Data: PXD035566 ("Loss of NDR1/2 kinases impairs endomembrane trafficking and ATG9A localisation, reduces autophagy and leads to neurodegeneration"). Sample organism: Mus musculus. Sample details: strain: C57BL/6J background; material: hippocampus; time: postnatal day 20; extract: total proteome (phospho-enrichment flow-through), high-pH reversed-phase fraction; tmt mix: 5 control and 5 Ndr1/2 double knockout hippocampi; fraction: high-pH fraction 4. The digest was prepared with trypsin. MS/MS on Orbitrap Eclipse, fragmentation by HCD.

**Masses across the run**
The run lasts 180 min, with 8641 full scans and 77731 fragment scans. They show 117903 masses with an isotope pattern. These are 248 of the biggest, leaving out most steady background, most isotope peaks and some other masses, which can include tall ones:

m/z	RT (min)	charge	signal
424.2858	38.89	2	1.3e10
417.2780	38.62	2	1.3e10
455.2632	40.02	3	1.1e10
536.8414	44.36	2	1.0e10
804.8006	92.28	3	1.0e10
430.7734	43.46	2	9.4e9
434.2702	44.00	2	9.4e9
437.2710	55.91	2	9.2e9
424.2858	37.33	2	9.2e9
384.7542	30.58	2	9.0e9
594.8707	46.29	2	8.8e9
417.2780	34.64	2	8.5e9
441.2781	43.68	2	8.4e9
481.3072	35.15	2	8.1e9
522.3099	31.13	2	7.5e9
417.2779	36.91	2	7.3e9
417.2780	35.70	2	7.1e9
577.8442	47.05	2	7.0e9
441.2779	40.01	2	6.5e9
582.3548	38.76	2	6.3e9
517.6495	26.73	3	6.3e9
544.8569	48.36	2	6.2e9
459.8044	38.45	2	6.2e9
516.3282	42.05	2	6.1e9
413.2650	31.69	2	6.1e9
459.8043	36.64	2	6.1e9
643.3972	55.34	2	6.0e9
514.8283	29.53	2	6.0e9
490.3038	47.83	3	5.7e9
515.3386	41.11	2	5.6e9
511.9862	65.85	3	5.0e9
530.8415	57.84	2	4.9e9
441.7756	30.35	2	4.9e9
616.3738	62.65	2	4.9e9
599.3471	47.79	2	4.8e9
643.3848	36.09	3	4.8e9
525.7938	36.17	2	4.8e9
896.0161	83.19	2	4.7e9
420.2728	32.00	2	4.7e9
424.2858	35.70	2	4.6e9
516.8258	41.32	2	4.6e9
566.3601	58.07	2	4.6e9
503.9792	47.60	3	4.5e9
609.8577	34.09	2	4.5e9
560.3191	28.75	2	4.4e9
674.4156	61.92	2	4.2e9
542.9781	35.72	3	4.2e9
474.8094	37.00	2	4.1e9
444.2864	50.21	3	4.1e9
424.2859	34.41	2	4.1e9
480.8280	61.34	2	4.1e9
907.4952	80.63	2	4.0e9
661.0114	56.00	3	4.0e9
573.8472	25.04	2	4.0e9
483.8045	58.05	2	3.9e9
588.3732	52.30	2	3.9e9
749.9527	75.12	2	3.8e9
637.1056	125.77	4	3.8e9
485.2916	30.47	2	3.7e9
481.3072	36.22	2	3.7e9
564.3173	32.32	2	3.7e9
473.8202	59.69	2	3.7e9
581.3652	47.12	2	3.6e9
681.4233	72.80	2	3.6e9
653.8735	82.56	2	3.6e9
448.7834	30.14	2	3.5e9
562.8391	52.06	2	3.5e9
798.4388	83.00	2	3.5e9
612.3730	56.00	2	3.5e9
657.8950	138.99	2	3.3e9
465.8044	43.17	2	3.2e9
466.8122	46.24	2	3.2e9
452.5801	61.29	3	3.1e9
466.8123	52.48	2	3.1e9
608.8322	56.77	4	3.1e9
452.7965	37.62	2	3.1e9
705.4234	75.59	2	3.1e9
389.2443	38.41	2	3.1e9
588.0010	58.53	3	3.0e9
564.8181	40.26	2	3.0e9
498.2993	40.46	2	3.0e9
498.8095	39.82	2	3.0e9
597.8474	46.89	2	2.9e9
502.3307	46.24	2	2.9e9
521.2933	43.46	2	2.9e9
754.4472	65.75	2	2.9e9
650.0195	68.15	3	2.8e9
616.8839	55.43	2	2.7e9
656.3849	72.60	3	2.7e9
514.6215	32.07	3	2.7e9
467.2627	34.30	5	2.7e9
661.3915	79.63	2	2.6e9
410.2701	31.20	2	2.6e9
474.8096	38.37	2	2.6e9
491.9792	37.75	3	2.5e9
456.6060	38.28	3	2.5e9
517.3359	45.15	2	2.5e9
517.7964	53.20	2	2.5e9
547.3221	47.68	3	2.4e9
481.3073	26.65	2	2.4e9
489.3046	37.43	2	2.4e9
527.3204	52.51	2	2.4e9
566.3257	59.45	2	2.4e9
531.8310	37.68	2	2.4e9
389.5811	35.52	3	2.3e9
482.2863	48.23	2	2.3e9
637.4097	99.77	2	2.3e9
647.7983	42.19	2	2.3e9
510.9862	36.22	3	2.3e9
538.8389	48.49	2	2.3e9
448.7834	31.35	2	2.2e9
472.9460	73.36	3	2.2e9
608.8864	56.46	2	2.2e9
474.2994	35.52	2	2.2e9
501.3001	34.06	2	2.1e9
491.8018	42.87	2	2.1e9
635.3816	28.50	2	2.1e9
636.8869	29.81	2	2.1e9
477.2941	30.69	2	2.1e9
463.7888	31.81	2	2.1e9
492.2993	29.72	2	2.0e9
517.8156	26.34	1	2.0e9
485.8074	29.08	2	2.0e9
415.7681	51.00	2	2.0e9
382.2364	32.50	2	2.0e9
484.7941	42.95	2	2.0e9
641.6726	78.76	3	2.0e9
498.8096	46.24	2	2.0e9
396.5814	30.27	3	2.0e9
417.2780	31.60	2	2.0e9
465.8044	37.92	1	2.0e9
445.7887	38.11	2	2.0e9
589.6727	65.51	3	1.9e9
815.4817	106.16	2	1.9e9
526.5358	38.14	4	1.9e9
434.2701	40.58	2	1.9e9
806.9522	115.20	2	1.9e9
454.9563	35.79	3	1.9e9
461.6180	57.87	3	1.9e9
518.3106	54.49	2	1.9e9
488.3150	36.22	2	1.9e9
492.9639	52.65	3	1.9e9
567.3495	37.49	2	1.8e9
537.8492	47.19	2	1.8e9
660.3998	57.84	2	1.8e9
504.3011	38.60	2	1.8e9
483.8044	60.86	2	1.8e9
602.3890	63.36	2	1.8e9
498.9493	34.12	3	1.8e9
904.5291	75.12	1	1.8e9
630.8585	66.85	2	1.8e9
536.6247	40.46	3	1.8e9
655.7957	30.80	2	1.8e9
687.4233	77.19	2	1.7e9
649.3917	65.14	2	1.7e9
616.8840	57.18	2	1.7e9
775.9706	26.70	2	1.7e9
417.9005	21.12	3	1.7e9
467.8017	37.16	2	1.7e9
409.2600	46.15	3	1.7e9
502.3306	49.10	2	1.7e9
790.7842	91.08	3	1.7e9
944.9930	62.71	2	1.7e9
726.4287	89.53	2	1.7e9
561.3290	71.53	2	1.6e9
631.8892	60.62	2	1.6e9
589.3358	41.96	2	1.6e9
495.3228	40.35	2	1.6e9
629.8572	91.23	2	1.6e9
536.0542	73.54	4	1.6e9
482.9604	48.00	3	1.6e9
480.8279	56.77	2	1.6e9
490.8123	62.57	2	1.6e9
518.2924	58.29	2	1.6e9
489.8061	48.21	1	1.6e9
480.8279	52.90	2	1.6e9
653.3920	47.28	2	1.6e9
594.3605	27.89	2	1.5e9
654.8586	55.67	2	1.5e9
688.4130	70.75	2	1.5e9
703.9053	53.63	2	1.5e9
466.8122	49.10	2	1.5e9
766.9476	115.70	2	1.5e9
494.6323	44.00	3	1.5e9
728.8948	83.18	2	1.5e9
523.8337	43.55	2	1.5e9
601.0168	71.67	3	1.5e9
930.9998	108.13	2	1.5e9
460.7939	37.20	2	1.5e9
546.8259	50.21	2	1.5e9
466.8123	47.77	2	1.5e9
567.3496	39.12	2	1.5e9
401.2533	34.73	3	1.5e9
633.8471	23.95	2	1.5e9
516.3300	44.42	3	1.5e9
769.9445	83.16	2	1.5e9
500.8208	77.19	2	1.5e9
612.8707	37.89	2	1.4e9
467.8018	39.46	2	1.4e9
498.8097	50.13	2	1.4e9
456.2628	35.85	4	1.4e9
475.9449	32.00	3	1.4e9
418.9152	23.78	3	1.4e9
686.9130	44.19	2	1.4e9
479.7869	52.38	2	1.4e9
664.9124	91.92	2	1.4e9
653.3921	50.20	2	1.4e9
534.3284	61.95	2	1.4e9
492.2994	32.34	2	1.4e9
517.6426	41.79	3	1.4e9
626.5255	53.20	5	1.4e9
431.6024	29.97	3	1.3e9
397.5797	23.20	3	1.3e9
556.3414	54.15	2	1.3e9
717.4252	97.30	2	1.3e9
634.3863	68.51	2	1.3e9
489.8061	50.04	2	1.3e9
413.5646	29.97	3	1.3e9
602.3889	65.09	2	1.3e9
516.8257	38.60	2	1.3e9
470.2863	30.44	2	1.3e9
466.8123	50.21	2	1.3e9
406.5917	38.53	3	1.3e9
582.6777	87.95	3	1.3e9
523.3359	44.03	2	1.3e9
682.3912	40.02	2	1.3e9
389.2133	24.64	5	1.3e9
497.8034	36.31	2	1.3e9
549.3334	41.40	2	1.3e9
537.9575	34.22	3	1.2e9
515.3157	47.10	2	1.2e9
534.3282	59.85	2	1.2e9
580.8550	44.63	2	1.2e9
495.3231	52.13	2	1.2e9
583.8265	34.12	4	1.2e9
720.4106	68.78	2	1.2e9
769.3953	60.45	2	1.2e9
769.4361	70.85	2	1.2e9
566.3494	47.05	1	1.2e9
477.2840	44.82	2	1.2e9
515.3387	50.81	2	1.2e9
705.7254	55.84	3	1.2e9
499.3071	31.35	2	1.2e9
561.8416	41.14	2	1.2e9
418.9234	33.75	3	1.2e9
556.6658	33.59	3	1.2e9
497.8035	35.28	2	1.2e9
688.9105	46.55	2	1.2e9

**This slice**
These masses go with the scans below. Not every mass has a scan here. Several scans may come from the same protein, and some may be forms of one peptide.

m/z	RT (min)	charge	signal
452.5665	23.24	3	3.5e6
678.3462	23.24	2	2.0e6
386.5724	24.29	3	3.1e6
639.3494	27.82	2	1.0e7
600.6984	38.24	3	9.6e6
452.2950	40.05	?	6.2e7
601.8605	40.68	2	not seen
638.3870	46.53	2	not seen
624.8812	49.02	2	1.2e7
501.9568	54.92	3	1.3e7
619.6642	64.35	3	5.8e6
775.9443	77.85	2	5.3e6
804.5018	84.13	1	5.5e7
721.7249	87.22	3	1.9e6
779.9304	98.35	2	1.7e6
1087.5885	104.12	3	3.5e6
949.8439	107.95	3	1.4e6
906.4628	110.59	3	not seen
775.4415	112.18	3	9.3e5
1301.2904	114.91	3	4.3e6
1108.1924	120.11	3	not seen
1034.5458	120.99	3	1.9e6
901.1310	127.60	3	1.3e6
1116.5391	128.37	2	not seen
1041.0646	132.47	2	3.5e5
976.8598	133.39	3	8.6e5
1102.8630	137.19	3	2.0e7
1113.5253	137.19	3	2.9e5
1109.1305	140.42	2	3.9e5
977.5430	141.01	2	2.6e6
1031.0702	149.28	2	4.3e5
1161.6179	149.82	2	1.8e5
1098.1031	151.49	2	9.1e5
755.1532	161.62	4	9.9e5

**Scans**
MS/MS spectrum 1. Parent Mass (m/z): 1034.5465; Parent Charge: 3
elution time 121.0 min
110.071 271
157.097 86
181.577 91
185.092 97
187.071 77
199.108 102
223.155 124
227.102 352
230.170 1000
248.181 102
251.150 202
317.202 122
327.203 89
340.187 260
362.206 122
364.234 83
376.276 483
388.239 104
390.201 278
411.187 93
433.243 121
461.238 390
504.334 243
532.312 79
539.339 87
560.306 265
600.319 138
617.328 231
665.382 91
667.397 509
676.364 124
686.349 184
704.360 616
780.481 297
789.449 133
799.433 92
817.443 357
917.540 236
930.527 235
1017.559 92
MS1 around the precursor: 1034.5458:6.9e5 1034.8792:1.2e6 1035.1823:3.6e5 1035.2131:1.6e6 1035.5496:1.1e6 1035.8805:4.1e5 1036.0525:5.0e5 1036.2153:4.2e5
Ranking:
1. (tmt)-C(cam)AVGSILSEGEESPSPELIHLYQK(tmt), 99%
From: Testis-expressed protein 264 homolog (Tex264, E9Q137)
Peak assignments:
mz,ion
230.170,tag ion
704.360,b5
667.397,y3
376.276,y1
461.238,b2
817.443,b6
227.102,internal PE
780.481,y4
390.201,b1
110.071,imm H
560.306,b3
340.187,internal PEL
504.334,y2
917.540,y5
930.527,b7
617.328,b4
251.150,internal IH
686.349,b5-H2O
789.449,a6
223.155,internal IH-CO
676.364,a5
362.206,a1
433.243,a2
199.108,internal PE-CO
185.092,internal SP
411.187,internal PSPE
799.433,b6-H2O
1017.559,b8
157.097,internal VG
364.234,internal LIH
532.312,a3
187.071,internal EG

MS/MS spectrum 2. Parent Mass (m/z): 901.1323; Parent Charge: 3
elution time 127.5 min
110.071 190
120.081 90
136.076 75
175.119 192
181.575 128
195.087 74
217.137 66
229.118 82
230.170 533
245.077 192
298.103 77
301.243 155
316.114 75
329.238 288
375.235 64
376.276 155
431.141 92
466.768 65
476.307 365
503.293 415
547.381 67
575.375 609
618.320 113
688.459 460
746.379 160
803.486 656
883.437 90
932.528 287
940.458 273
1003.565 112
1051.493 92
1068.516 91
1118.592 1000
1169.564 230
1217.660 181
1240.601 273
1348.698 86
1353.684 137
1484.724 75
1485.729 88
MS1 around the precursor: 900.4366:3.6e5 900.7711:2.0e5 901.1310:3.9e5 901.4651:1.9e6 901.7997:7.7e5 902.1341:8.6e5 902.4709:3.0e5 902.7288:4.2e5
Ranking:
1. (tmt)-VFVLDEADVMIATQGHQDQSIR, 99%
From: ATP-dependent RNA helicase DDX19A (Ddx19a, Q61655)
Peak assignments:
mz,ion
1118.592,b8
803.486,b5
575.375,b3
230.170,tag ion
688.459,b4
503.293,y4
476.307,b2
329.238,b1
932.528,b6
940.458,y8
1240.601,y11
1169.564,y10
245.077,internal DE
175.119,y1
110.071,imm H
1217.660,b9
746.379,y6
301.243,a1
1353.684,y12
618.320,y5
1003.565,b7
431.141,internal DEAD
1051.493,y9-NH3
1068.516,y9
883.437,y7
120.081,imm F
1485.729,y13 13C
1348.698,b10
229.118,internal LD
298.103,internal DEA-H2O
316.114,internal DEA
1484.724,y13
195.087,internal GH
547.381,a3
375.235,y3

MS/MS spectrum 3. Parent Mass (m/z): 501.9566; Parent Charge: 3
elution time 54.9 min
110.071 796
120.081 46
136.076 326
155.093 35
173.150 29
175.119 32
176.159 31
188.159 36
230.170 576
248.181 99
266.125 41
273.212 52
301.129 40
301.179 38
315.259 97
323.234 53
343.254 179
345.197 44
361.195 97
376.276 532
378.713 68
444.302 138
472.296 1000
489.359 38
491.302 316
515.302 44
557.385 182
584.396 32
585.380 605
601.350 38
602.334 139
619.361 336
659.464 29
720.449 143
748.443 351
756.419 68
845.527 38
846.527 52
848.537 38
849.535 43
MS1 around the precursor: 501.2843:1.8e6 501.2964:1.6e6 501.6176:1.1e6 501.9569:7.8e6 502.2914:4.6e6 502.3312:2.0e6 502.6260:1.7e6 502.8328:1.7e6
Ranking:
1. (tmt)-LEIYHQDK(tmt), 99%
From: Testis-expressed protein 264 homolog (Tex264, E9Q137)
Peak assignments:
mz,ion
472.296,b2
110.071,imm H
585.380,b3
230.170,tag ion
376.276,y1
748.443,b4
619.361,y3
136.076,imm Y
491.302,y2
557.385,a3
343.254,b1
720.449,a4
602.334,y3-NH3
444.302,a2
315.259,a1
756.419,y4
378.713,y4++
266.125,internal HQ
301.129,internal YH
301.179,y3-H2O++
601.350,y3-H2O

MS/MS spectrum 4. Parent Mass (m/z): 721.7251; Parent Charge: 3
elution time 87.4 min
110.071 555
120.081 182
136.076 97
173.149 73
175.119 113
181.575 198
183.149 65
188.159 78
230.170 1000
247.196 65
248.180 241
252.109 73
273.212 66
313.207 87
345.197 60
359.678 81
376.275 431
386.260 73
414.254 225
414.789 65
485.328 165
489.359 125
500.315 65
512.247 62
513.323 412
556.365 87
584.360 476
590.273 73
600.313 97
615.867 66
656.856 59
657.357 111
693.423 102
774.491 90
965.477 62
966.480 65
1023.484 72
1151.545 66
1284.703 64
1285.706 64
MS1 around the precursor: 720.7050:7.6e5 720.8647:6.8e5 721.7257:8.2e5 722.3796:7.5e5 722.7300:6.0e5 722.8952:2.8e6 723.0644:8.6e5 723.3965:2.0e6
Ranking:
1. (tmt)-RGC(cam)DEGFQPLGEVIK(tmt), 90%
From: GRB10-interacting GYF protein 1 (Gigyf1, Q99MR1)
Peak assignments:
mz,ion
230.170,tag ion
376.275,y1
120.081,imm F
489.359,y2
774.491,y5
359.678,b4++
590.273,b8++

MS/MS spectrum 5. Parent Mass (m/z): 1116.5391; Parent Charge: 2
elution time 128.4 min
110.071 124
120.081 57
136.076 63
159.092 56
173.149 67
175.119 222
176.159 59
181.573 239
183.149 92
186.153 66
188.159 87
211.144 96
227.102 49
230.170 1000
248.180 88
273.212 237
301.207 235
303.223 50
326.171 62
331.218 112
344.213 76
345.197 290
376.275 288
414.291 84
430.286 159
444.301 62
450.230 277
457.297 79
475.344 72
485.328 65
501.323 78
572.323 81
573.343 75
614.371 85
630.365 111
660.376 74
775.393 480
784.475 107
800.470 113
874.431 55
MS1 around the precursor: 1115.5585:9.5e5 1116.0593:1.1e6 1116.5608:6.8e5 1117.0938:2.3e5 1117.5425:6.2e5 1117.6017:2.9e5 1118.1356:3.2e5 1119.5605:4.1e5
Ranking:
1. (tmt)-TLESMMAC(cam)C(cam)LSDEVK(tmt), 90%
From: Guanine nucleotide-binding protein subunit alpha-11 (Gna11, P21278)
Peak assignments:
mz,ion
230.170,tag ion
376.275,y1
331.218,b1
573.343,b3
660.376,b4
475.344,y2
444.301,b2
303.223,a1

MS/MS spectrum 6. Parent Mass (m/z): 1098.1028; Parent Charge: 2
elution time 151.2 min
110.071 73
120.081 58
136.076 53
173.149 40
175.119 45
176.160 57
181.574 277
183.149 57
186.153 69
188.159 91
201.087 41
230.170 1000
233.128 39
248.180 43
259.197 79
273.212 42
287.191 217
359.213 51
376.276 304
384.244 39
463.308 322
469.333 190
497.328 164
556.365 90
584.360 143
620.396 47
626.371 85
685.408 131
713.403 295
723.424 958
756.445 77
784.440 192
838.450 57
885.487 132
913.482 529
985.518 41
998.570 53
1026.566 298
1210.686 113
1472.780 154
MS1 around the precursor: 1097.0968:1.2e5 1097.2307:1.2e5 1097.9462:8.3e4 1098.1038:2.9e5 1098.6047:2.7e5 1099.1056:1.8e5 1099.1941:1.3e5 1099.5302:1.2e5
Ranking:
1. (tmt)-GPLSEAELALFDPYSK(tmt), 99%
From: Sorting nexin-15 (Snx15, Q91WE1)
Peak assignments:
mz,ion
230.170,tag ion
723.424,y4
913.482,b7
463.308,y2
376.276,y1
1026.566,b8
713.403,b5
287.191,b1
784.440,b6
469.333,a3
497.328,b3
1472.780,b12
584.360,b4
885.487,a7
685.408,a5
1210.686,b10
556.365,a4
626.371,y3
259.197,a1
756.445,a6
120.081,imm F
838.450,y5
136.076,imm Y
998.570,a8
201.087,internal EA
985.518,y6
384.244,b2

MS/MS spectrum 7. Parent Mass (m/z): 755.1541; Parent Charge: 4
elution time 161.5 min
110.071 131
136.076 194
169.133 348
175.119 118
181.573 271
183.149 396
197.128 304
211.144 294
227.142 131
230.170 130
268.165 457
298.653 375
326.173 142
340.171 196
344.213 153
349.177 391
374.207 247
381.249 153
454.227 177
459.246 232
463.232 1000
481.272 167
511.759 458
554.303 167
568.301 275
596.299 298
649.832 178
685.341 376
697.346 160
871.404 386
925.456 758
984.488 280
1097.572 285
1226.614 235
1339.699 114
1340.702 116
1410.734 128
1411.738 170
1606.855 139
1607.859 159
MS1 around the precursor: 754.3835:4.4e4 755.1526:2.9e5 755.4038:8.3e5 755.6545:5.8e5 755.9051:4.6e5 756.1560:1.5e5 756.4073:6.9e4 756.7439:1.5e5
Ranking:
1. (tmt)-NHDTLDPIYLPVALELLDAPEHFR, 99%
From: Transmembrane protein 132A (Tmem132a, Q922P8)
Peak assignments:
mz,ion
463.232,b6++
925.456,b6
511.759,b7++
268.165,internal PVA
183.149,internal PI-CO
349.177,b4++
871.404,y7
685.341,y5
298.653,b3++
169.133,internal PV-CO
197.128,internal PV
596.299,b3
211.144,internal PI
1097.572,y9
984.488,y8
568.301,b8++
374.207,internal PIY
1226.614,y10
459.246,y3
340.171,b4-H2O++
136.076,imm Y
649.832,b9++
454.227,b6-H2O++
1411.738,b10
481.272,b2
697.346,b4
1607.859,b12
381.249,internal LPVA
344.213,b1
326.173,internal LDP
1606.855,y14
110.071,imm H
230.170,tag ion
1410.734,y12
175.119,y1
1340.702,y11 13C
1339.699,y11

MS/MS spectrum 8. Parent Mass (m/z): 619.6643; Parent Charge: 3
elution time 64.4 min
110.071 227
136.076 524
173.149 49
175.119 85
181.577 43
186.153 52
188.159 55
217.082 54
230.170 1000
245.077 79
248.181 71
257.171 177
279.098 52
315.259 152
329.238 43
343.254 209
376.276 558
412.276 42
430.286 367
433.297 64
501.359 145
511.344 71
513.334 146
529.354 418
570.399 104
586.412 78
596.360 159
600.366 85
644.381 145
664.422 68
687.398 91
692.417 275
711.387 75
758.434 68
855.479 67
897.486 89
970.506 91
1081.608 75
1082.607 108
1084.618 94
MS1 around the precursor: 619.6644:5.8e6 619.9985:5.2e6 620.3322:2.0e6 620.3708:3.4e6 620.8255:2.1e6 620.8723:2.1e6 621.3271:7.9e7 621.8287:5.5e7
Ranking:
1. (tmt)-ISVYYN(deam)EASSHK(tmt), 99%
From: Tubulin beta-3 chain (Tubb3, Q9ERD7)
Peak assignments:
mz,ion
230.170,tag ion
376.276,y1
136.076,imm Y
529.354,b3
430.286,b2
692.417,b4
110.071,imm H
343.254,b1
257.171,y2++
315.259,a1
513.334,y2
501.359,a3
687.398,y4
970.506,b6
600.366,y3
245.077,internal N(deam)E
511.344,b3-H2O
664.422,a4
758.434,y5
855.479,b5
217.082,internal N(deam)E-CO
279.098,internal YN(deam)
412.276,b2-H2O

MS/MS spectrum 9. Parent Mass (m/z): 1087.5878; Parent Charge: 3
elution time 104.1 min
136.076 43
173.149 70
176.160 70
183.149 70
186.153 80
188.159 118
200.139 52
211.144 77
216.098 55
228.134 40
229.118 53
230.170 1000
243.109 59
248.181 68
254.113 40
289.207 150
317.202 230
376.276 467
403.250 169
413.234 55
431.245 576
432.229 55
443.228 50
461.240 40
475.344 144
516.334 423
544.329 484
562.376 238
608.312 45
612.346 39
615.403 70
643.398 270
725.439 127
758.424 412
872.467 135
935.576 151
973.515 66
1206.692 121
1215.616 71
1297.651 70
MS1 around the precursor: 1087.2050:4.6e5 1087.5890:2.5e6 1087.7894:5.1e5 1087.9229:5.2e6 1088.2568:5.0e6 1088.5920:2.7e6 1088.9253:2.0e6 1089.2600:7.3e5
Ranking:
1. (tmt)-SNLVDNTNQVEVLQRDPSSPLYSVK(tmt), 99%
From: ATP-dependent RNA helicase DDX19A (Ddx19a, Q61655)
Peak assignments:
mz,ion
230.170,tag ion
431.245,b2
544.329,b3
376.276,y1
516.334,a3
758.424,b5
643.398,b4
562.376,y3
317.202,b1
403.250,a2
935.576,y6
289.207,a1
475.344,y2
872.467,b6
725.439,y4
1206.692,y9
211.144,internal PL
1215.616,b9
615.403,a4
1297.651,b10-NH3
183.149,internal PL-CO
973.515,b7
243.109,internal NQ
216.098,internal NT
413.234,b2-H2O
229.118,internal VE
200.139,internal NL-CO
443.228,internal TNQV
136.076,imm Y
228.134,internal NL
461.240,internal SPLY

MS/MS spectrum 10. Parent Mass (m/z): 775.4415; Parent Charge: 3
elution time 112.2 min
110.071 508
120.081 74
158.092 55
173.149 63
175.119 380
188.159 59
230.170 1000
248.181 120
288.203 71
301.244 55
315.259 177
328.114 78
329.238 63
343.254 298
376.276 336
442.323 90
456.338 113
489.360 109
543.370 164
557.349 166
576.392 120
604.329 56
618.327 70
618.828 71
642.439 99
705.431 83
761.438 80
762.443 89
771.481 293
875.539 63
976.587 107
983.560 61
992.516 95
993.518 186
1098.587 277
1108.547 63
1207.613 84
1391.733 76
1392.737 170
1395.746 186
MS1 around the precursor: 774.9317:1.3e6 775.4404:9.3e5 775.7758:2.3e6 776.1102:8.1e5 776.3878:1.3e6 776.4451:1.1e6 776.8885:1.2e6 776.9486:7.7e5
Ranking:
1. (tmt)-LLSVEPDDHLTVAESLK(tmt), 99%
From: RCC1 and BTB domain-containing protein 2 (Rcbtb2, Q99LJ7)
Peak assignments:
mz,ion
230.170,tag ion
110.071,imm H
376.276,y1
343.254,b1
771.481,b5
1098.587,b8
315.259,a1
543.370,b3
576.392,y3
456.338,b2
489.360,y2
976.587,y7
642.439,b4
705.431,y4
328.114,internal PDD
618.828,b9++ 13C
618.327,b9++
875.539,y6
983.560,b7

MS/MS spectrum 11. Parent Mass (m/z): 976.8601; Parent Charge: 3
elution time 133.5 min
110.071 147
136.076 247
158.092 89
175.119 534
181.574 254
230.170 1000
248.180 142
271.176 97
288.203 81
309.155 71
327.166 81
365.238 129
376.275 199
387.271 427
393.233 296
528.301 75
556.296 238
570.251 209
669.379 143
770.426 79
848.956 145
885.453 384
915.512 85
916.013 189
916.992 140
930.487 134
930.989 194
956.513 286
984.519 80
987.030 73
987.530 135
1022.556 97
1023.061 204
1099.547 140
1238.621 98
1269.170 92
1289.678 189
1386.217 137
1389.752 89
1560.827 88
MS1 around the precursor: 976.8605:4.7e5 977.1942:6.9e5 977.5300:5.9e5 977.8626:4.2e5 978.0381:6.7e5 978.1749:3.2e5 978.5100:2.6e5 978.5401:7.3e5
Ranking:
1. (tmt)-YYLTDVDRIATVGYLPTQQDVLR, 99%
From: Guanine nucleotide-binding protein subunit alpha-11 (Gna11, P21278)
Peak assignments:
mz,ion
230.170,tag ion
175.119,y1
387.271,y3
885.453,b5
393.233,b1
956.513,y8
136.076,imm Y
556.296,b2
570.251,internal PTQQD
1023.061,y18++ 13C
930.989,b14++ 13C
1289.678,y11
848.956,b13++
669.379,b3
1099.547,b7
987.530,b15++ 13C
930.487,b14++
365.238,a1
1238.621,b8-NH3
271.176,y2-NH3
1022.556,y18++
158.092,y1-NH3
1560.827,y14
915.512,y16++
288.203,y2
327.166,internal PTQ
984.519,b6
770.426,b4
528.301,a2
987.030,b15++
309.155,internal PTQ-H2O

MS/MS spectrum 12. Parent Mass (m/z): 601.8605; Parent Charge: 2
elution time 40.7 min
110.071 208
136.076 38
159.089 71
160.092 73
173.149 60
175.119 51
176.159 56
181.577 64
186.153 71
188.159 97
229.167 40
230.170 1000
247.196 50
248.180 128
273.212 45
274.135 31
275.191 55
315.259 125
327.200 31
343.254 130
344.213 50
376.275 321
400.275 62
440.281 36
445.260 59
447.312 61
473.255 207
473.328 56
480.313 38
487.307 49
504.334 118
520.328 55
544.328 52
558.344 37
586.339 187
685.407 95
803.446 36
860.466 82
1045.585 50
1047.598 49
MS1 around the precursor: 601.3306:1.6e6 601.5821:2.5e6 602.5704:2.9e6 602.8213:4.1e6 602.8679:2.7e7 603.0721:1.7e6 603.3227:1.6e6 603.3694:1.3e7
Ranking:
1. (tmt)-LGSDPQK(tmt), 40%
2. (tmt)-LGPGEGSK(tmt), 20%
Another sequence also explains some of the peaks.
From: Cytosolic non-specific dipeptidase (Cndp2, Q9D1A2), if the peptide is right
Peak assignments under the best match:
mz,ion
230.170,tag ion
376.275,y1
343.254,b1
315.259,a1
504.334,y2
860.466,y6
400.275,b2
487.307,b3
803.446,y5

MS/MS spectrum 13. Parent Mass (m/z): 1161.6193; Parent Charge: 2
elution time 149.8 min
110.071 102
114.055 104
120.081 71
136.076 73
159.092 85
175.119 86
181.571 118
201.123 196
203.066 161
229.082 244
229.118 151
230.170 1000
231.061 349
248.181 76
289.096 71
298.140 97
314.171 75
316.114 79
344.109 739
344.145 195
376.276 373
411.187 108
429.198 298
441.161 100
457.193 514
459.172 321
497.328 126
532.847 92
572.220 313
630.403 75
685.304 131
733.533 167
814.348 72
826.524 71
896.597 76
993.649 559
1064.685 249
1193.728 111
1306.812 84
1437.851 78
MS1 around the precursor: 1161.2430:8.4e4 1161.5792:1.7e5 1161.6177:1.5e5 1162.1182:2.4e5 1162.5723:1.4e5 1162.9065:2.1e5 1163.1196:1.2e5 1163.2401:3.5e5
Ranking:
1. (ac)-ADDIDIEAMLEAPYK(tmt)K(tmt), 99%
From: RNA-binding protein 39 (Rbm39, Q8VH51)
Peak assignments:
mz,ion
230.170,tag ion
344.109,b3
993.649,y4
457.193,b4
376.276,y1
231.061,internal DD
459.172,internal DDID
572.220,b5
429.198,a4
1064.685,y5
229.082,b2
201.123,internal DI-CO
344.145,internal DDI
733.533,y2
203.066,internal DD-CO
229.118,internal DI
685.304,b6
1193.728,y6
114.055,b1
298.140,internal EAP
1306.812,y7
316.114,a3
1437.851,y8
896.597,y3
314.171,internal IEA
136.076,imm Y
814.348,b7

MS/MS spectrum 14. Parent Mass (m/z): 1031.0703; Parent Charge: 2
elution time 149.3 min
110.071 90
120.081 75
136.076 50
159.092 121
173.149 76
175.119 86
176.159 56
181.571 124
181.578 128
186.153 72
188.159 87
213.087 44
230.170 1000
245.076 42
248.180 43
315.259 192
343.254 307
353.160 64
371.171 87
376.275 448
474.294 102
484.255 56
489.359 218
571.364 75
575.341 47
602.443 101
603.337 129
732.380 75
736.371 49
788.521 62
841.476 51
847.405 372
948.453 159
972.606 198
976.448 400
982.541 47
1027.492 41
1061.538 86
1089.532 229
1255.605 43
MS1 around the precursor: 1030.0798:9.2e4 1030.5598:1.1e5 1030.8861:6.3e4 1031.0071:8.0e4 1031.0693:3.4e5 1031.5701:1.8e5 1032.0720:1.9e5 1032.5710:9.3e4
Ranking:
1. (tmt)-LMEEDELPSWIIK(tmt), 99%
From: SWI/SNF-related matrix-associated actin-dependent regulator of chromatin subfamily A member 4 (Smarca4, Q3TKT4) (or a close relative)
Peak assignments:
mz,ion
230.170,tag ion
376.275,y1
976.448,b6
847.405,b5
343.254,b1
1089.532,b7
489.359,y2
972.606,y6
315.259,a1
948.453,a6
603.337,b3
159.092,imm W
474.294,b2
602.443,y3
371.171,internal PSW
1061.538,a7
732.380,b4
353.160,internal PSW-H2O
788.521,y4
484.255,internal LPSW
575.341,a3
1255.605,b9-H2O
245.076,internal ED

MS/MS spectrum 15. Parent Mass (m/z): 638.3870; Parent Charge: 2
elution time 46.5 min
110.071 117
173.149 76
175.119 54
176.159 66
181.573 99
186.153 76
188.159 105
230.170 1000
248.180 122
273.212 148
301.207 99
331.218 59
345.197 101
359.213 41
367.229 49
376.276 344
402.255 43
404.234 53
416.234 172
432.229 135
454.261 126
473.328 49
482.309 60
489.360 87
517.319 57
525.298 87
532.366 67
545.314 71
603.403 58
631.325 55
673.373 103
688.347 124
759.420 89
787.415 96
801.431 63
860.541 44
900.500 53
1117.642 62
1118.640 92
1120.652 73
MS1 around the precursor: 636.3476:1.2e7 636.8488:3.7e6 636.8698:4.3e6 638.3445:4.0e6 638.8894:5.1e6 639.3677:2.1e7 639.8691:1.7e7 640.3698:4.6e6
Ranking:
1. (tmt)-ADTNGVIK(tmt), 99%
From: ATP-dependent RNA helicase DDX19A (Ddx19a, Q61655)
Peak assignments:
mz,ion
230.170,tag ion
376.276,y1
416.234,b2
273.212,a1
688.347,b5
301.207,b1
787.415,b6
759.420,a6
489.360,y2
631.325,b4
900.500,b7
860.541,y6

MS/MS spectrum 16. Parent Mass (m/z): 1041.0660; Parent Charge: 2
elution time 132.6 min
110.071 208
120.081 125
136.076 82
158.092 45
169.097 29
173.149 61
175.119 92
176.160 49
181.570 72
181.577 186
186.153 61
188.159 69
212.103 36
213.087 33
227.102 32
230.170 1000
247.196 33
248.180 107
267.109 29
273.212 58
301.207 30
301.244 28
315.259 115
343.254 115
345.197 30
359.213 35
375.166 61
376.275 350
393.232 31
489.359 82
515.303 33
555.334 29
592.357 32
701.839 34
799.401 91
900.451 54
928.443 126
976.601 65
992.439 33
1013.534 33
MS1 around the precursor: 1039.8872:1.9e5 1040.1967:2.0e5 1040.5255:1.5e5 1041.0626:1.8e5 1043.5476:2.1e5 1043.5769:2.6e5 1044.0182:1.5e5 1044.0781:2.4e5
Ranking:
1. (tmt)-LM(ox)EEDELPSW(kyn)IIK(tmt), 35%
From: SWI/SNF-related matrix-associated actin-dependent regulator of chromatin subfamily A member 4 (Smarca4, Q3TKT4) (or a close relative), if the peptide is right
Peak assignments:
mz,ion
230.170,tag ion
376.275,y1
928.443,b6-CH4SO
315.259,a1
343.254,b1
799.401,b5-CH4SO
489.359,y2
976.601,y6
992.439,b6
555.334,b3-CH4SO

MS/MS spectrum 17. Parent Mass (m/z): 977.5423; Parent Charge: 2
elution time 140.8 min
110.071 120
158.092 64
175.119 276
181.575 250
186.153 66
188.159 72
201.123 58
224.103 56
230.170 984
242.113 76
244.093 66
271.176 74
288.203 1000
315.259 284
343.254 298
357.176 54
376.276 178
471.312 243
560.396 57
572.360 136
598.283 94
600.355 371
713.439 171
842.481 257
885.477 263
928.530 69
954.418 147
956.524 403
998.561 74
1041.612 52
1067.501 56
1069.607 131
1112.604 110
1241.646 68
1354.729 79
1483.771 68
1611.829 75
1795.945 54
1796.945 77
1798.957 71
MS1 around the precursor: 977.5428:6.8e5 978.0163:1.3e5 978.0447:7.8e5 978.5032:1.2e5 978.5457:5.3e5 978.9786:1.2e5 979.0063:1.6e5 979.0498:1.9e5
Ranking:
1. (tmt)-IQELENLPGSLAGDLR, 99%
From: SWI/SNF-related matrix-associated actin-dependent regulator of chromatin subfamily A member 4 (Smarca4, Q3TKT4)
Peak assignments:
mz,ion
288.203,y2
230.170,tag ion
956.524,b6
600.355,b3
343.254,b1
315.259,a1
175.119,y1
885.477,y9
842.481,b5
471.312,b2
713.439,b4
572.360,a3
1069.607,b7
1112.604,y11
1354.729,y13
242.113,internal PGS
1611.829,y15
271.176,y2-NH3
998.561,y10
928.530,a6
1483.771,y14
1241.646,y12
244.093,internal EN
158.092,y1-NH3
201.123,internal SL
224.103,internal PGS-H2O
357.176,internal LEN
1041.612,a7

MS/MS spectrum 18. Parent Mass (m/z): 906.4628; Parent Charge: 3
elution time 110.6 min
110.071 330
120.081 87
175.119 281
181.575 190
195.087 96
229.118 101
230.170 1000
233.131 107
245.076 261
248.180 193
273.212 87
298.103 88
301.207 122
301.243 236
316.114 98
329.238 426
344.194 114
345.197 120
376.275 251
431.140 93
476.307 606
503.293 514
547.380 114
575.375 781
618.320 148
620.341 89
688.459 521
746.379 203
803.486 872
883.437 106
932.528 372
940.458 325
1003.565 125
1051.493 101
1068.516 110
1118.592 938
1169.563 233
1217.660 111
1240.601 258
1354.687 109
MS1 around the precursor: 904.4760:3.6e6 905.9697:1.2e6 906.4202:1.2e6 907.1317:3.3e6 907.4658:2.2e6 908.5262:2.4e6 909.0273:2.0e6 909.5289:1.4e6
Against scan 2, this peptide measures about 15.99 Da heavier. The peaks in common include that scan's y4, y5, y6, y7, y8, y9, y10 and y11.
Ranking:
1. (tmt)-VFVLDEADVM(ox)IATQGHQDQSIR, 99%
From: ATP-dependent RNA helicase DDX19A (Ddx19a, Q61655)
Peak assignments:
mz,ion
230.170,tag ion
1118.592,b8
803.486,b5
575.375,b3
476.307,b2
688.459,b4
503.293,y4
329.238,b1
932.528,b6
110.071,imm H
940.458,y8
175.119,y1
245.076,internal DE
1240.601,y11
301.243,a1
1169.563,y10
746.379,y6
618.320,y5
1003.565,b7
547.380,a3
1217.660,b9
1068.516,y9
883.437,y7
1051.493,y9-NH3
229.118,internal LD
316.114,internal DEA
195.087,internal GH
431.140,internal DEAD
298.103,internal DEA-H2O
120.081,imm F

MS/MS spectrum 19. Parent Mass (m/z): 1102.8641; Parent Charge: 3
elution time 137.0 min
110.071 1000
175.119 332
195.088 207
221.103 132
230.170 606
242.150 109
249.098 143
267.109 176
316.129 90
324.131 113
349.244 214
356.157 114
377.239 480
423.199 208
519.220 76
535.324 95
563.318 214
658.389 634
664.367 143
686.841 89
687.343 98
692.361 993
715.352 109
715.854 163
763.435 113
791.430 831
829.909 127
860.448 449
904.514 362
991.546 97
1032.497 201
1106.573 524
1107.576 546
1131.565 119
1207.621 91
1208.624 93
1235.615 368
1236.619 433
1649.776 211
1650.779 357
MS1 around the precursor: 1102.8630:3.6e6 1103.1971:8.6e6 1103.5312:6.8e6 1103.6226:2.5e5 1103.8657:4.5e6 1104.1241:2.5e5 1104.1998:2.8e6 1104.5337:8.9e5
Ranking:
1. (tmt)-FWEVISDEHGIDPSGNYVGDSDLQLER, 99%
From: Tubulin beta-3 chain (Tubb3, Q9ERD7)
Peak assignments:
mz,ion
110.071,imm H
692.361,b3
791.430,b4
658.389,y5
230.170,tag ion
1107.576,b7 13C
1106.573,b7
377.239,b1
860.448,y7
1236.619,b8 13C
1235.615,b8
904.514,b5
1650.779,y15 13C
175.119,y1
563.318,b2
349.244,a1
1649.776,y15
423.199,internal HGID
195.088,internal HG
1032.497,y9
267.109,internal EH
715.854,b10++ 13C
664.367,a3
249.098,internal EH-H2O
1131.565,y10
356.157,internal PSGN
763.435,a4
324.131,internal EHG
242.150,internal LQ
715.352,b10++
687.343,b9++ 13C
991.546,b6
535.324,a2
1208.624,a8 13C
1207.621,a8
316.129,internal WE
686.841,b9++
519.220,internal PSGNY

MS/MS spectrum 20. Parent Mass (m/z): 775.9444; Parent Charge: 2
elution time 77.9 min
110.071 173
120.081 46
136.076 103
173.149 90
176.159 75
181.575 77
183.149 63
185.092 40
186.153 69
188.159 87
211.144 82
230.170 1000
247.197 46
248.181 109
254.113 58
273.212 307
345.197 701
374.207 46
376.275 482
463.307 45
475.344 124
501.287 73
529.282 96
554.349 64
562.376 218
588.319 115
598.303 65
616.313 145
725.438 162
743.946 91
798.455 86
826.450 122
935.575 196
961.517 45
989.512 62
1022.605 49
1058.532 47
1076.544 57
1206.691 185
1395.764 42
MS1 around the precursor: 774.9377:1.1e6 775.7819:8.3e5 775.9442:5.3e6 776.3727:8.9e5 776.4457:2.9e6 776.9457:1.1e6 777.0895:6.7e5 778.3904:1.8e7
Relative to scan 9, this peptide measures about 1709.87 Da lighter. Shared peaks include that scan's y1, y2, y3, y4, y6 and y9.
Ranking:
1. (tmt)-DPSSPLYSVK(tmt), 99%
From: ATP-dependent RNA helicase DDX19A (Ddx19a, Q61655) (or a close relative)
Peak assignments:
mz,ion
230.170,tag ion
345.197,b1
376.275,y1
562.376,y3
935.575,y6
1206.691,y9
725.438,y4
616.313,b4
475.344,y2
826.450,b6
588.319,a4
136.076,imm Y
529.282,b3
798.455,a6
211.144,internal PL
501.287,a3
598.303,b4-H2O
183.149,internal PL-CO
989.512,b7
1076.544,b8
1022.605,y7
1058.532,b8-H2O
374.207,internal PLY
961.517,a7
185.092,internal PS

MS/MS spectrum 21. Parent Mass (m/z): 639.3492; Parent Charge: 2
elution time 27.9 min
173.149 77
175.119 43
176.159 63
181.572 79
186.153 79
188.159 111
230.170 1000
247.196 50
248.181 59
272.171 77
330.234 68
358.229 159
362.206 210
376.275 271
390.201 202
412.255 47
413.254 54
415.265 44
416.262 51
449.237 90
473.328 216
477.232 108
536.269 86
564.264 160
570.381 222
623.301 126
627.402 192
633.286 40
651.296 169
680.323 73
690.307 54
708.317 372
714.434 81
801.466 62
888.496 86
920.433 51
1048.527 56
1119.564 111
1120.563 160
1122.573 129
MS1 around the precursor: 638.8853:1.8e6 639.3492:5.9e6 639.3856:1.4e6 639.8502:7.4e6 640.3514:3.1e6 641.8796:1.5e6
Ranking:
1. (tmt)-C(cam)SSSGPPK(tmt), 99%
From: Transmembrane protein 132A (Tmem132a, Q922P8)
Peak assignments:
mz,ion
230.170,tag ion
708.317,b5
376.275,y1
570.381,y3
473.328,y2
362.206,a1
390.201,b1
627.402,y4
651.296,b4
564.264,b3
623.301,a4
477.232,b2
449.237,a2
888.496,y7
536.269,a3
714.434,y5
680.323,a5
801.466,y6
690.307,b5-H2O
633.286,b4-H2O

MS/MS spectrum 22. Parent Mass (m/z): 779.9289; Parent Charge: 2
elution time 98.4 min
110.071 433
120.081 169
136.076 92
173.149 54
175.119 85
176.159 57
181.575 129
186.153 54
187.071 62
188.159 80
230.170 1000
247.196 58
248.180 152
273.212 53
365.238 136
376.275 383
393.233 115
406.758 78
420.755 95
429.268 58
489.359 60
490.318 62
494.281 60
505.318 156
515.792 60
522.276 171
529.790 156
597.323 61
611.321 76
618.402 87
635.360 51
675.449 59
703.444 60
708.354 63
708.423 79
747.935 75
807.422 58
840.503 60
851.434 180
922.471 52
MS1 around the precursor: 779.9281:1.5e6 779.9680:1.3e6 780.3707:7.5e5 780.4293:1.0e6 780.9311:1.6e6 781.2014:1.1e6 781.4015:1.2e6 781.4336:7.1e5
Ranking:
1. (tmt)-YELTDAFNK(tmt), 99%
From: E3 ubiquitin-protein ligase UBR1 (Ubr1, O70481)
Peak assignments:
mz,ion
230.170,tag ion
376.275,y1
851.434,b5
522.276,b2
120.081,imm F
365.238,a1
393.233,b1
136.076,imm Y
708.423,y4
490.318,y2
494.281,a2
922.471,b6
635.360,b3

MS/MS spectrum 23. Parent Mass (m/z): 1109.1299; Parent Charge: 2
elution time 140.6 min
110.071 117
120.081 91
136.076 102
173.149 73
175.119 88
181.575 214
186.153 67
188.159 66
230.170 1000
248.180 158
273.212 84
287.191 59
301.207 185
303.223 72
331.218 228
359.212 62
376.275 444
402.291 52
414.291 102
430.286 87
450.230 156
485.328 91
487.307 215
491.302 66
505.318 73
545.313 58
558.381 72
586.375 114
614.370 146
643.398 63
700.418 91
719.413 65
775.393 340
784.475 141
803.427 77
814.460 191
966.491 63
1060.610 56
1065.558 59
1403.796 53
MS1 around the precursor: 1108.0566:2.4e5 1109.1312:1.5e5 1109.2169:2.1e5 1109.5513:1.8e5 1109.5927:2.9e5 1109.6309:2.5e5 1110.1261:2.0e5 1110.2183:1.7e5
Ranking:
1. (tmt)-TVGVNNPVFLLDEVDK(tmt), 99%
From: Lon protease homolog 2, peroxisomal (Lonp2, Q9DBN5)
Peak assignments:
mz,ion
230.170,tag ion
376.275,y1
331.218,b1
487.307,b3
814.460,b6
586.375,b4
700.418,b5
120.081,imm F
430.286,b2
558.381,a4
303.223,a1
491.302,y2
719.413,y4
1060.610,y7
1403.796,y10
402.291,a2

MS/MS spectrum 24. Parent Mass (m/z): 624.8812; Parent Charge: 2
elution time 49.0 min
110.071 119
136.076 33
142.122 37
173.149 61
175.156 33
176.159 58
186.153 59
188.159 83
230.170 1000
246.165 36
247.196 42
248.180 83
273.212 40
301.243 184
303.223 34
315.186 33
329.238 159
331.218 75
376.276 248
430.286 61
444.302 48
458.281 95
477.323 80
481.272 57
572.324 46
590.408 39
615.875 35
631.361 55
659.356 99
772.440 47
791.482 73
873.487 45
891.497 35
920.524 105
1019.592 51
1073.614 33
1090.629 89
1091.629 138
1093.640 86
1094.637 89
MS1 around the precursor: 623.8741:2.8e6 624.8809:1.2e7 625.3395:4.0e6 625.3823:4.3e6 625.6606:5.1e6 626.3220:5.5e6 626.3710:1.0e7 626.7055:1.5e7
Ranking:
1. (tmt)-VEGGSLTK(tmt), 99%
From: protein-serine/threonine phosphatase (Ppm1a, Q9EQE3)
Peak assignments:
mz,ion
230.170,tag ion
376.276,y1
301.243,a1
329.238,b1
920.524,y7
659.356,b5
458.281,b2
477.323,y2
791.482,y6
430.286,a2
631.361,a5
772.440,b6
572.324,b4
873.487,b7
590.408,y3
615.875,precursor-H2O++

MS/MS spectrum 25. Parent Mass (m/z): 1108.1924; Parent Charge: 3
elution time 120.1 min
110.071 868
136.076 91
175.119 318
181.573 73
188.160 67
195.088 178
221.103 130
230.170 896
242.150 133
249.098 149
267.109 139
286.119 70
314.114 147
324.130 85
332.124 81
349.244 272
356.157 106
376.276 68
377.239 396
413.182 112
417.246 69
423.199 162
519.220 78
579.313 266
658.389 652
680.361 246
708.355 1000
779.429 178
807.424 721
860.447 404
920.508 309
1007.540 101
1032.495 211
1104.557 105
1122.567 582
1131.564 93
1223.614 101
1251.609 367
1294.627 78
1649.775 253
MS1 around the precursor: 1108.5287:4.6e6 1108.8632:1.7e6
Compared with scan 19, the neutral mass is about 15.98 Da heavier. The peaks in common include scan 19's b1, y1, y5, y7, y9, y10 and y15. Shifted by that mass: that scan's b2 to 579.313, b3 to 708.355, b4 to 807.424, b5 to 920.508, b6 to 1007.540.
Ranking:
1. (tmt)-FW(ox)EVISDEHGIDPSGNYVGDSDLQLER, 90%
From: Tubulin beta-3 chain (Tubb3, Q9ERD7)
Peak assignments:
mz,ion
708.355,b3
230.170,tag ion
110.071,imm H
807.424,b4
658.389,y5
1122.567,b7
860.447,y7
377.239,b1
1251.609,b8
175.119,y1
920.508,b5
349.244,a1
579.313,b2
1649.775,y15
680.361,a3
1032.495,y9
195.088,internal HG
779.429,a4
423.199,internal HGID
249.098,internal EH-H2O
314.114,internal W(ox)E-H2O
267.109,internal EH
242.150,internal LQ
356.157,internal PSGN
1104.557,b7-H2O
1007.540,b6
1223.614,a8
1131.564,y10
136.076,imm Y
324.130,internal EHG
332.124,internal W(ox)E
519.220,internal PSGNY
1294.627,y11
417.246,y3

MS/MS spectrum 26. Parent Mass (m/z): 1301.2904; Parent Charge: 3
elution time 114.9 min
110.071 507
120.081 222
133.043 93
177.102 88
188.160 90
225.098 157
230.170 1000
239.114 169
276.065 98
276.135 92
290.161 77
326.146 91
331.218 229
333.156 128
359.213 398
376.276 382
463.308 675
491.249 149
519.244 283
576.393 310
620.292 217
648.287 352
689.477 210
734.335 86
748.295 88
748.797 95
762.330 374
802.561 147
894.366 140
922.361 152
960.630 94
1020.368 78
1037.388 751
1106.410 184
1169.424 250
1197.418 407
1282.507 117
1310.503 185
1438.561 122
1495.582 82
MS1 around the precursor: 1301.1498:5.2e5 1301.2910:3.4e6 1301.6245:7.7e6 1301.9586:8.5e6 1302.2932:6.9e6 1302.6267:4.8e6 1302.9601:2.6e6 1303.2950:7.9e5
Ranking:
1. (tmt)-EC(cam)ENC(cam)DC(cam)LQGFQLTHSLGGGTGSGM(ox)GTLLISK(tmt), 99%
From: Tubulin beta-3 chain (Tubb3, Q9ERD7)
Peak assignments:
mz,ion
230.170,tag ion
1037.388,b6
463.308,y2
110.071,imm H
1197.418,b7
359.213,b1
376.276,y1
762.330,b4
648.287,b3
576.393,y3
519.244,b2
1169.424,a7
331.218,a1
120.081,imm F
620.292,a3
689.477,y4
1310.503,b8
239.114,internal TH
225.098,internal HS
922.361,b5
491.249,a2
802.561,y5
894.366,a5
333.156,internal QGF
1438.561,b9
1282.507,a8
276.065,internal C(cam)D
960.630,y7
133.043,imm C(cam)
276.135,internal FQ
326.146,internal THS
734.335,a4
1495.582,b10
1020.368,b6-NH3

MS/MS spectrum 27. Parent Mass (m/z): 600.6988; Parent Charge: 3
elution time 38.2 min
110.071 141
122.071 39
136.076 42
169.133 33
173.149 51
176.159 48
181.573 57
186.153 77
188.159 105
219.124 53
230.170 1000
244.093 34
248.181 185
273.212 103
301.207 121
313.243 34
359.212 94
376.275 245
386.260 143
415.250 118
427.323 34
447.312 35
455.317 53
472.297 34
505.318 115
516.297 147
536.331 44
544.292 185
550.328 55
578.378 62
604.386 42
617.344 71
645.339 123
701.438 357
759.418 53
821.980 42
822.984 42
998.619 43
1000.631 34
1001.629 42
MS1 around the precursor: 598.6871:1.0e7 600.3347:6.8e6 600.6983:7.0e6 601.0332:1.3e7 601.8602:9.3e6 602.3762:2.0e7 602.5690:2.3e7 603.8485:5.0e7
Ranking:
1. (tmt)-ANETPK(tmt)PVEK(tmt), 99%
From: Protein PRRC2B (Prrc2b, Q7TPM1)
Peak assignments:
mz,ion
230.170,tag ion
701.438,y4
376.275,y1
544.292,b3
516.297,a3
645.339,b4
301.207,b1
415.250,b2
505.318,y2
273.212,a1
617.344,a4
578.378,y6++
550.328,b6++
604.386,y3

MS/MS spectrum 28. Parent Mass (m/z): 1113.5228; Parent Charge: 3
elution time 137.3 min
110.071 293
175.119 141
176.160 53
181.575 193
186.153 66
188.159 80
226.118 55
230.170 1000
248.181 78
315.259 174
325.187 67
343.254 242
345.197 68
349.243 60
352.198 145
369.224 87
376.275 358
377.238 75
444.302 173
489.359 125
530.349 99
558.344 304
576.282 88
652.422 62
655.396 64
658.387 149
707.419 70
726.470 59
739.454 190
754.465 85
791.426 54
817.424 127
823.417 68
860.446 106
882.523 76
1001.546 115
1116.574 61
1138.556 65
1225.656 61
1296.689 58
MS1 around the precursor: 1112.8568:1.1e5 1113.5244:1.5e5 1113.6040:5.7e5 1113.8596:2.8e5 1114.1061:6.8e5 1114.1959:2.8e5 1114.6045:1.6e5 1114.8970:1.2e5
Ranking:
1. (tmt)-FW(diox)EVISDEHGIDPSGNYVGDSDLQLER, 35%
From: Tubulin beta-3 chain (Tubb3, Q9ERD7), if the peptide is right
Peak assignments:
mz,ion
230.170,tag ion
110.071,imm H
658.387,y5
175.119,y1
860.446,y7
377.238,b1
823.417,b4
1138.556,b7
349.243,a1

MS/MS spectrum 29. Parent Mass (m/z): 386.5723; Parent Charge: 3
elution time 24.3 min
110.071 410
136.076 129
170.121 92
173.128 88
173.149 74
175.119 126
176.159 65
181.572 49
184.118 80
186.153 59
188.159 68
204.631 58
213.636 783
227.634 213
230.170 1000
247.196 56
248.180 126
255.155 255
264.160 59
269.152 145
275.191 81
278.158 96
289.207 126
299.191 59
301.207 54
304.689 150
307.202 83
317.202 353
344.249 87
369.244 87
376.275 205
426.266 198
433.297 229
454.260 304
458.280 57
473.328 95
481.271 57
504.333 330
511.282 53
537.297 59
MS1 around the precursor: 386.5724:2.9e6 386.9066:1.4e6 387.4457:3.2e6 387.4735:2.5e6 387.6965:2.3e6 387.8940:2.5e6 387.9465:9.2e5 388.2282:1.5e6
Ranking:
1. (tmt)-SHTVAGK(tmt), 98%
From: Zinc transporter ZIP6 (Slc39a6, Q8C145)
Peak assignments:
mz,ion
230.170,tag ion
110.071,imm H
317.202,b1
504.333,y3
454.260,b2
433.297,y2
227.634,b2++
376.275,y1
426.266,a2
269.152,b3-H2O++
289.207,a1
278.158,b3++
537.297,b3-H2O

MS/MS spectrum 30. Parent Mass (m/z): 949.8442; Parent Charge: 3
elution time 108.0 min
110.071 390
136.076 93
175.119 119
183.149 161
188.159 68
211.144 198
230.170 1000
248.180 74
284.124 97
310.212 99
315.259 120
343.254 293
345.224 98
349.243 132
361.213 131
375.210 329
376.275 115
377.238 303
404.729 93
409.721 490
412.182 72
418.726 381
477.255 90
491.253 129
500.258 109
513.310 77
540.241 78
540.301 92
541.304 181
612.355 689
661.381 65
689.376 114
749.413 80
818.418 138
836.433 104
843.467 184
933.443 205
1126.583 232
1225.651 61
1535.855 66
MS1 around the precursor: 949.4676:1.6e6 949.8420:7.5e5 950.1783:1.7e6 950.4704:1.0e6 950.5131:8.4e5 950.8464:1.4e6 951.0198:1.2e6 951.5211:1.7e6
Ranking:
1. (tmt)-LPGDHSYVSQPLVVPADQQLEIGR, 90%
From: Family with sequence similarity 171, member A1 (Fam171a1, A2ATK9)
Peak assignments:
mz,ion
230.170,tag ion
612.355,b4
409.721,b6-H2O++
110.071,imm H
418.726,b6++
375.210,b5++
343.254,b1
1126.583,y10
211.144,internal PL
843.467,y7
183.149,internal PL-CO
491.253,b7-H2O++
315.259,a1
175.119,y1
500.258,b7++
310.212,internal PLV
345.224,y3
284.124,internal PAD
136.076,imm Y
749.413,b5
540.241,internal PADQQ
412.182,internal PADQ
1225.651,y11

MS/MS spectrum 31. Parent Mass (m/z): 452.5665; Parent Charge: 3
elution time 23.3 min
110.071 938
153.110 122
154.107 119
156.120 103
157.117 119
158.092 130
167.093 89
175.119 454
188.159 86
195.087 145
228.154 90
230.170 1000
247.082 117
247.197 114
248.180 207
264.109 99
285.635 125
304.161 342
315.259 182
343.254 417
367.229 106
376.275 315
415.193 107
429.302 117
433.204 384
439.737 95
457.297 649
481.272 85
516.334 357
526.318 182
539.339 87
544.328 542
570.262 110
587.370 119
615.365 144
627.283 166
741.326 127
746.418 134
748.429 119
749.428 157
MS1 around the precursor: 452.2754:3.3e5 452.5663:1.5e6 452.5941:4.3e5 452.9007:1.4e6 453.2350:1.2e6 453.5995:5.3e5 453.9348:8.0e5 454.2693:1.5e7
Ranking:
1. (tmt)-LNSANGHEER, 99%
From: RNA-binding protein 39 (Rbm39, Q8VH51)
Peak assignments:
mz,ion
230.170,tag ion
110.071,imm H
457.297,b2
544.328,b3
175.119,y1
343.254,b1
433.204,y3
516.334,a3
304.161,y2
526.318,b3-H2O
315.259,a1
627.283,y5
195.087,internal GH
615.365,b4
158.092,y1-NH3
741.326,y6
285.635,y4++
587.370,a4
429.302,a2
570.262,y4
415.193,y3-H2O
167.093,internal GH-CO

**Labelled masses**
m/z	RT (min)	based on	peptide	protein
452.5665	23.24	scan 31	(tmt)-LNSANGHEER	Rbm39
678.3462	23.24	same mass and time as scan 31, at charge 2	(tmt)-LNSANGHEER	Rbm39
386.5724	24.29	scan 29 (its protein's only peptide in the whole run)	(tmt)-SHTVAGK(tmt)	Slc39a6 (rests on one peptide)
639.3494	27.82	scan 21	(tmt)-C(cam)SSSGPPK(tmt)	Tmem132a
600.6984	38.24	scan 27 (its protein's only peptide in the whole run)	(tmt)-ANETPK(tmt)PVEK(tmt)	Prrc2b (rests on one peptide)
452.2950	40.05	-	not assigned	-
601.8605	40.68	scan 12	(tmt)-LGSDPQK(tmt) (only a guess)	Cndp2, if the peptide is right
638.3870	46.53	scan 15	(tmt)-ADTNGVIK(tmt)	Ddx19a
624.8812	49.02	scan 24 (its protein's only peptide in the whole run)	(tmt)-VEGGSLTK(tmt)	Ppm1a (rests on one peptide)
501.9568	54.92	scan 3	(tmt)-LEIYHQDK(tmt)	Tex264
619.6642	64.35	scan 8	(tmt)-ISVYYN(deam)EASSHK(tmt)	Tubb3
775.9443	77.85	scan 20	(tmt)-DPSSPLYSVK(tmt)	Ddx19a (or a close relative)
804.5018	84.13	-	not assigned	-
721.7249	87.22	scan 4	(tmt)-RGC(cam)DEGFQPLGEVIK(tmt)	Gigyf1
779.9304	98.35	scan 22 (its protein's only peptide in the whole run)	(tmt)-YELTDAFNK(tmt)	Ubr1 (rests on one peptide)
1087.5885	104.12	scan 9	(tmt)-SNLVDNTNQVEVLQRDPSSPLYSVK(tmt)	Ddx19a
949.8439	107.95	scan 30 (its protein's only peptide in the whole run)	(tmt)-LPGDHSYVSQPLVVPADQQLEIGR	Fam171a1 (rests on one peptide)
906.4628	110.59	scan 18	(tmt)-VFVLDEADVM(ox)IATQGHQDQSIR	Ddx19a
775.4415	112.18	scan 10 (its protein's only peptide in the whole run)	(tmt)-LLSVEPDDHLTVAESLK(tmt)	Rcbtb2 (rests on one peptide)
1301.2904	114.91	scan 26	(tmt)-EC(cam)ENC(cam)DC(cam)LQGFQLTHSLGGGTGSGM(ox)GTLLISK(tmt)	Tubb3
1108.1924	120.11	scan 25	(tmt)-FW(ox)EVISDEHGIDPSGNYVGDSDLQLER	Tubb3
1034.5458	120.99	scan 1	(tmt)-C(cam)AVGSILSEGEESPSPELIHLYQK(tmt)	Tex264
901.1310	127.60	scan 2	(tmt)-VFVLDEADVMIATQGHQDQSIR	Ddx19a
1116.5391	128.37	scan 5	(tmt)-TLESMMAC(cam)C(cam)LSDEVK(tmt)	Gna11
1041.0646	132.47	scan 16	(tmt)-LM(ox)EEDELPSW(kyn)IIK(tmt) (only a guess)	Smarca4 (or a close relative), if the peptide is right
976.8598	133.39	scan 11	(tmt)-YYLTDVDRIATVGYLPTQQDVLR	Gna11
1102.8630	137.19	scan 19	(tmt)-FWEVISDEHGIDPSGNYVGDSDLQLER	Tubb3
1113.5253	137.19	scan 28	(tmt)-FW(diox)EVISDEHGIDPSGNYVGDSDLQLER (only a guess)	Tubb3, if the peptide is right
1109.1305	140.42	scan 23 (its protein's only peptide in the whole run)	(tmt)-TVGVNNPVFLLDEVDK(tmt)	Lonp2 (rests on one peptide)
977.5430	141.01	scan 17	(tmt)-IQELENLPGSLAGDLR	Smarca4
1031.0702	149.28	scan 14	(tmt)-LMEEDELPSWIIK(tmt)	Smarca4 (or a close relative)
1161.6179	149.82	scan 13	(ac)-ADDIDIEAMLEAPYK(tmt)K(tmt)	Rbm39
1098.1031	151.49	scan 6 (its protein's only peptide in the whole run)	(tmt)-GPLSEAELALFDPYSK(tmt)	Snx15 (rests on one peptide)
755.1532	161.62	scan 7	(tmt)-NHDTLDPIYLPVALELLDAPEHFR	Tmem132a

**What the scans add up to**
- Scans 1 and 3: 2 peptides of Testis-expressed protein 264 homolog (Tex264, E9Q137). These scans cover residues 94-117 and 170-177 of its 309 residues.
- Scans 2, 9, 15, 18 and 20: 4 peptides of ATP-dependent RNA helicase DDX19A (Ddx19a, Q61655). These scans cover residues 32-39, 67-91 and 237-258 of its 478 residues. 1 of the peptides could also come from a close relative.
- Scans 5 and 11: 2 peptides of Guanine nucleotide-binding protein subunit alpha-11 (Gna11, P21278). These scans cover residues 2-16 and 159-181 of its 359 residues.
- Scans 7 and 21: 2 peptides of Transmembrane protein 132A (Tmem132a, Q922P8). These scans cover residues 33-56 and 906-913 of its 1018 residues.
- Scans 8, 19, 25 and 26: 3 peptides of Tubulin beta-3 chain (Tubb3, Q9ERD7). These scans cover residues 20-58 and 123-154 of its 450 residues. Scan 28 may belong here too.
- Scans 13 and 31: 2 peptides of RNA-binding protein 39 (Rbm39, Q8VH51). These scans cover residues 2-17 and 22-31 of its 530 residues.
- Scans 14 and 17: 2 peptides of SWI/SNF-related matrix-associated actin-dependent regulator of chromatin subfamily A member 4 (Smarca4, Q3TKT4). These scans cover residues 382-397 and 1304-1316 of its 1613 residues. 1 of the peptides could also come from a close relative. Scan 16 may belong here too.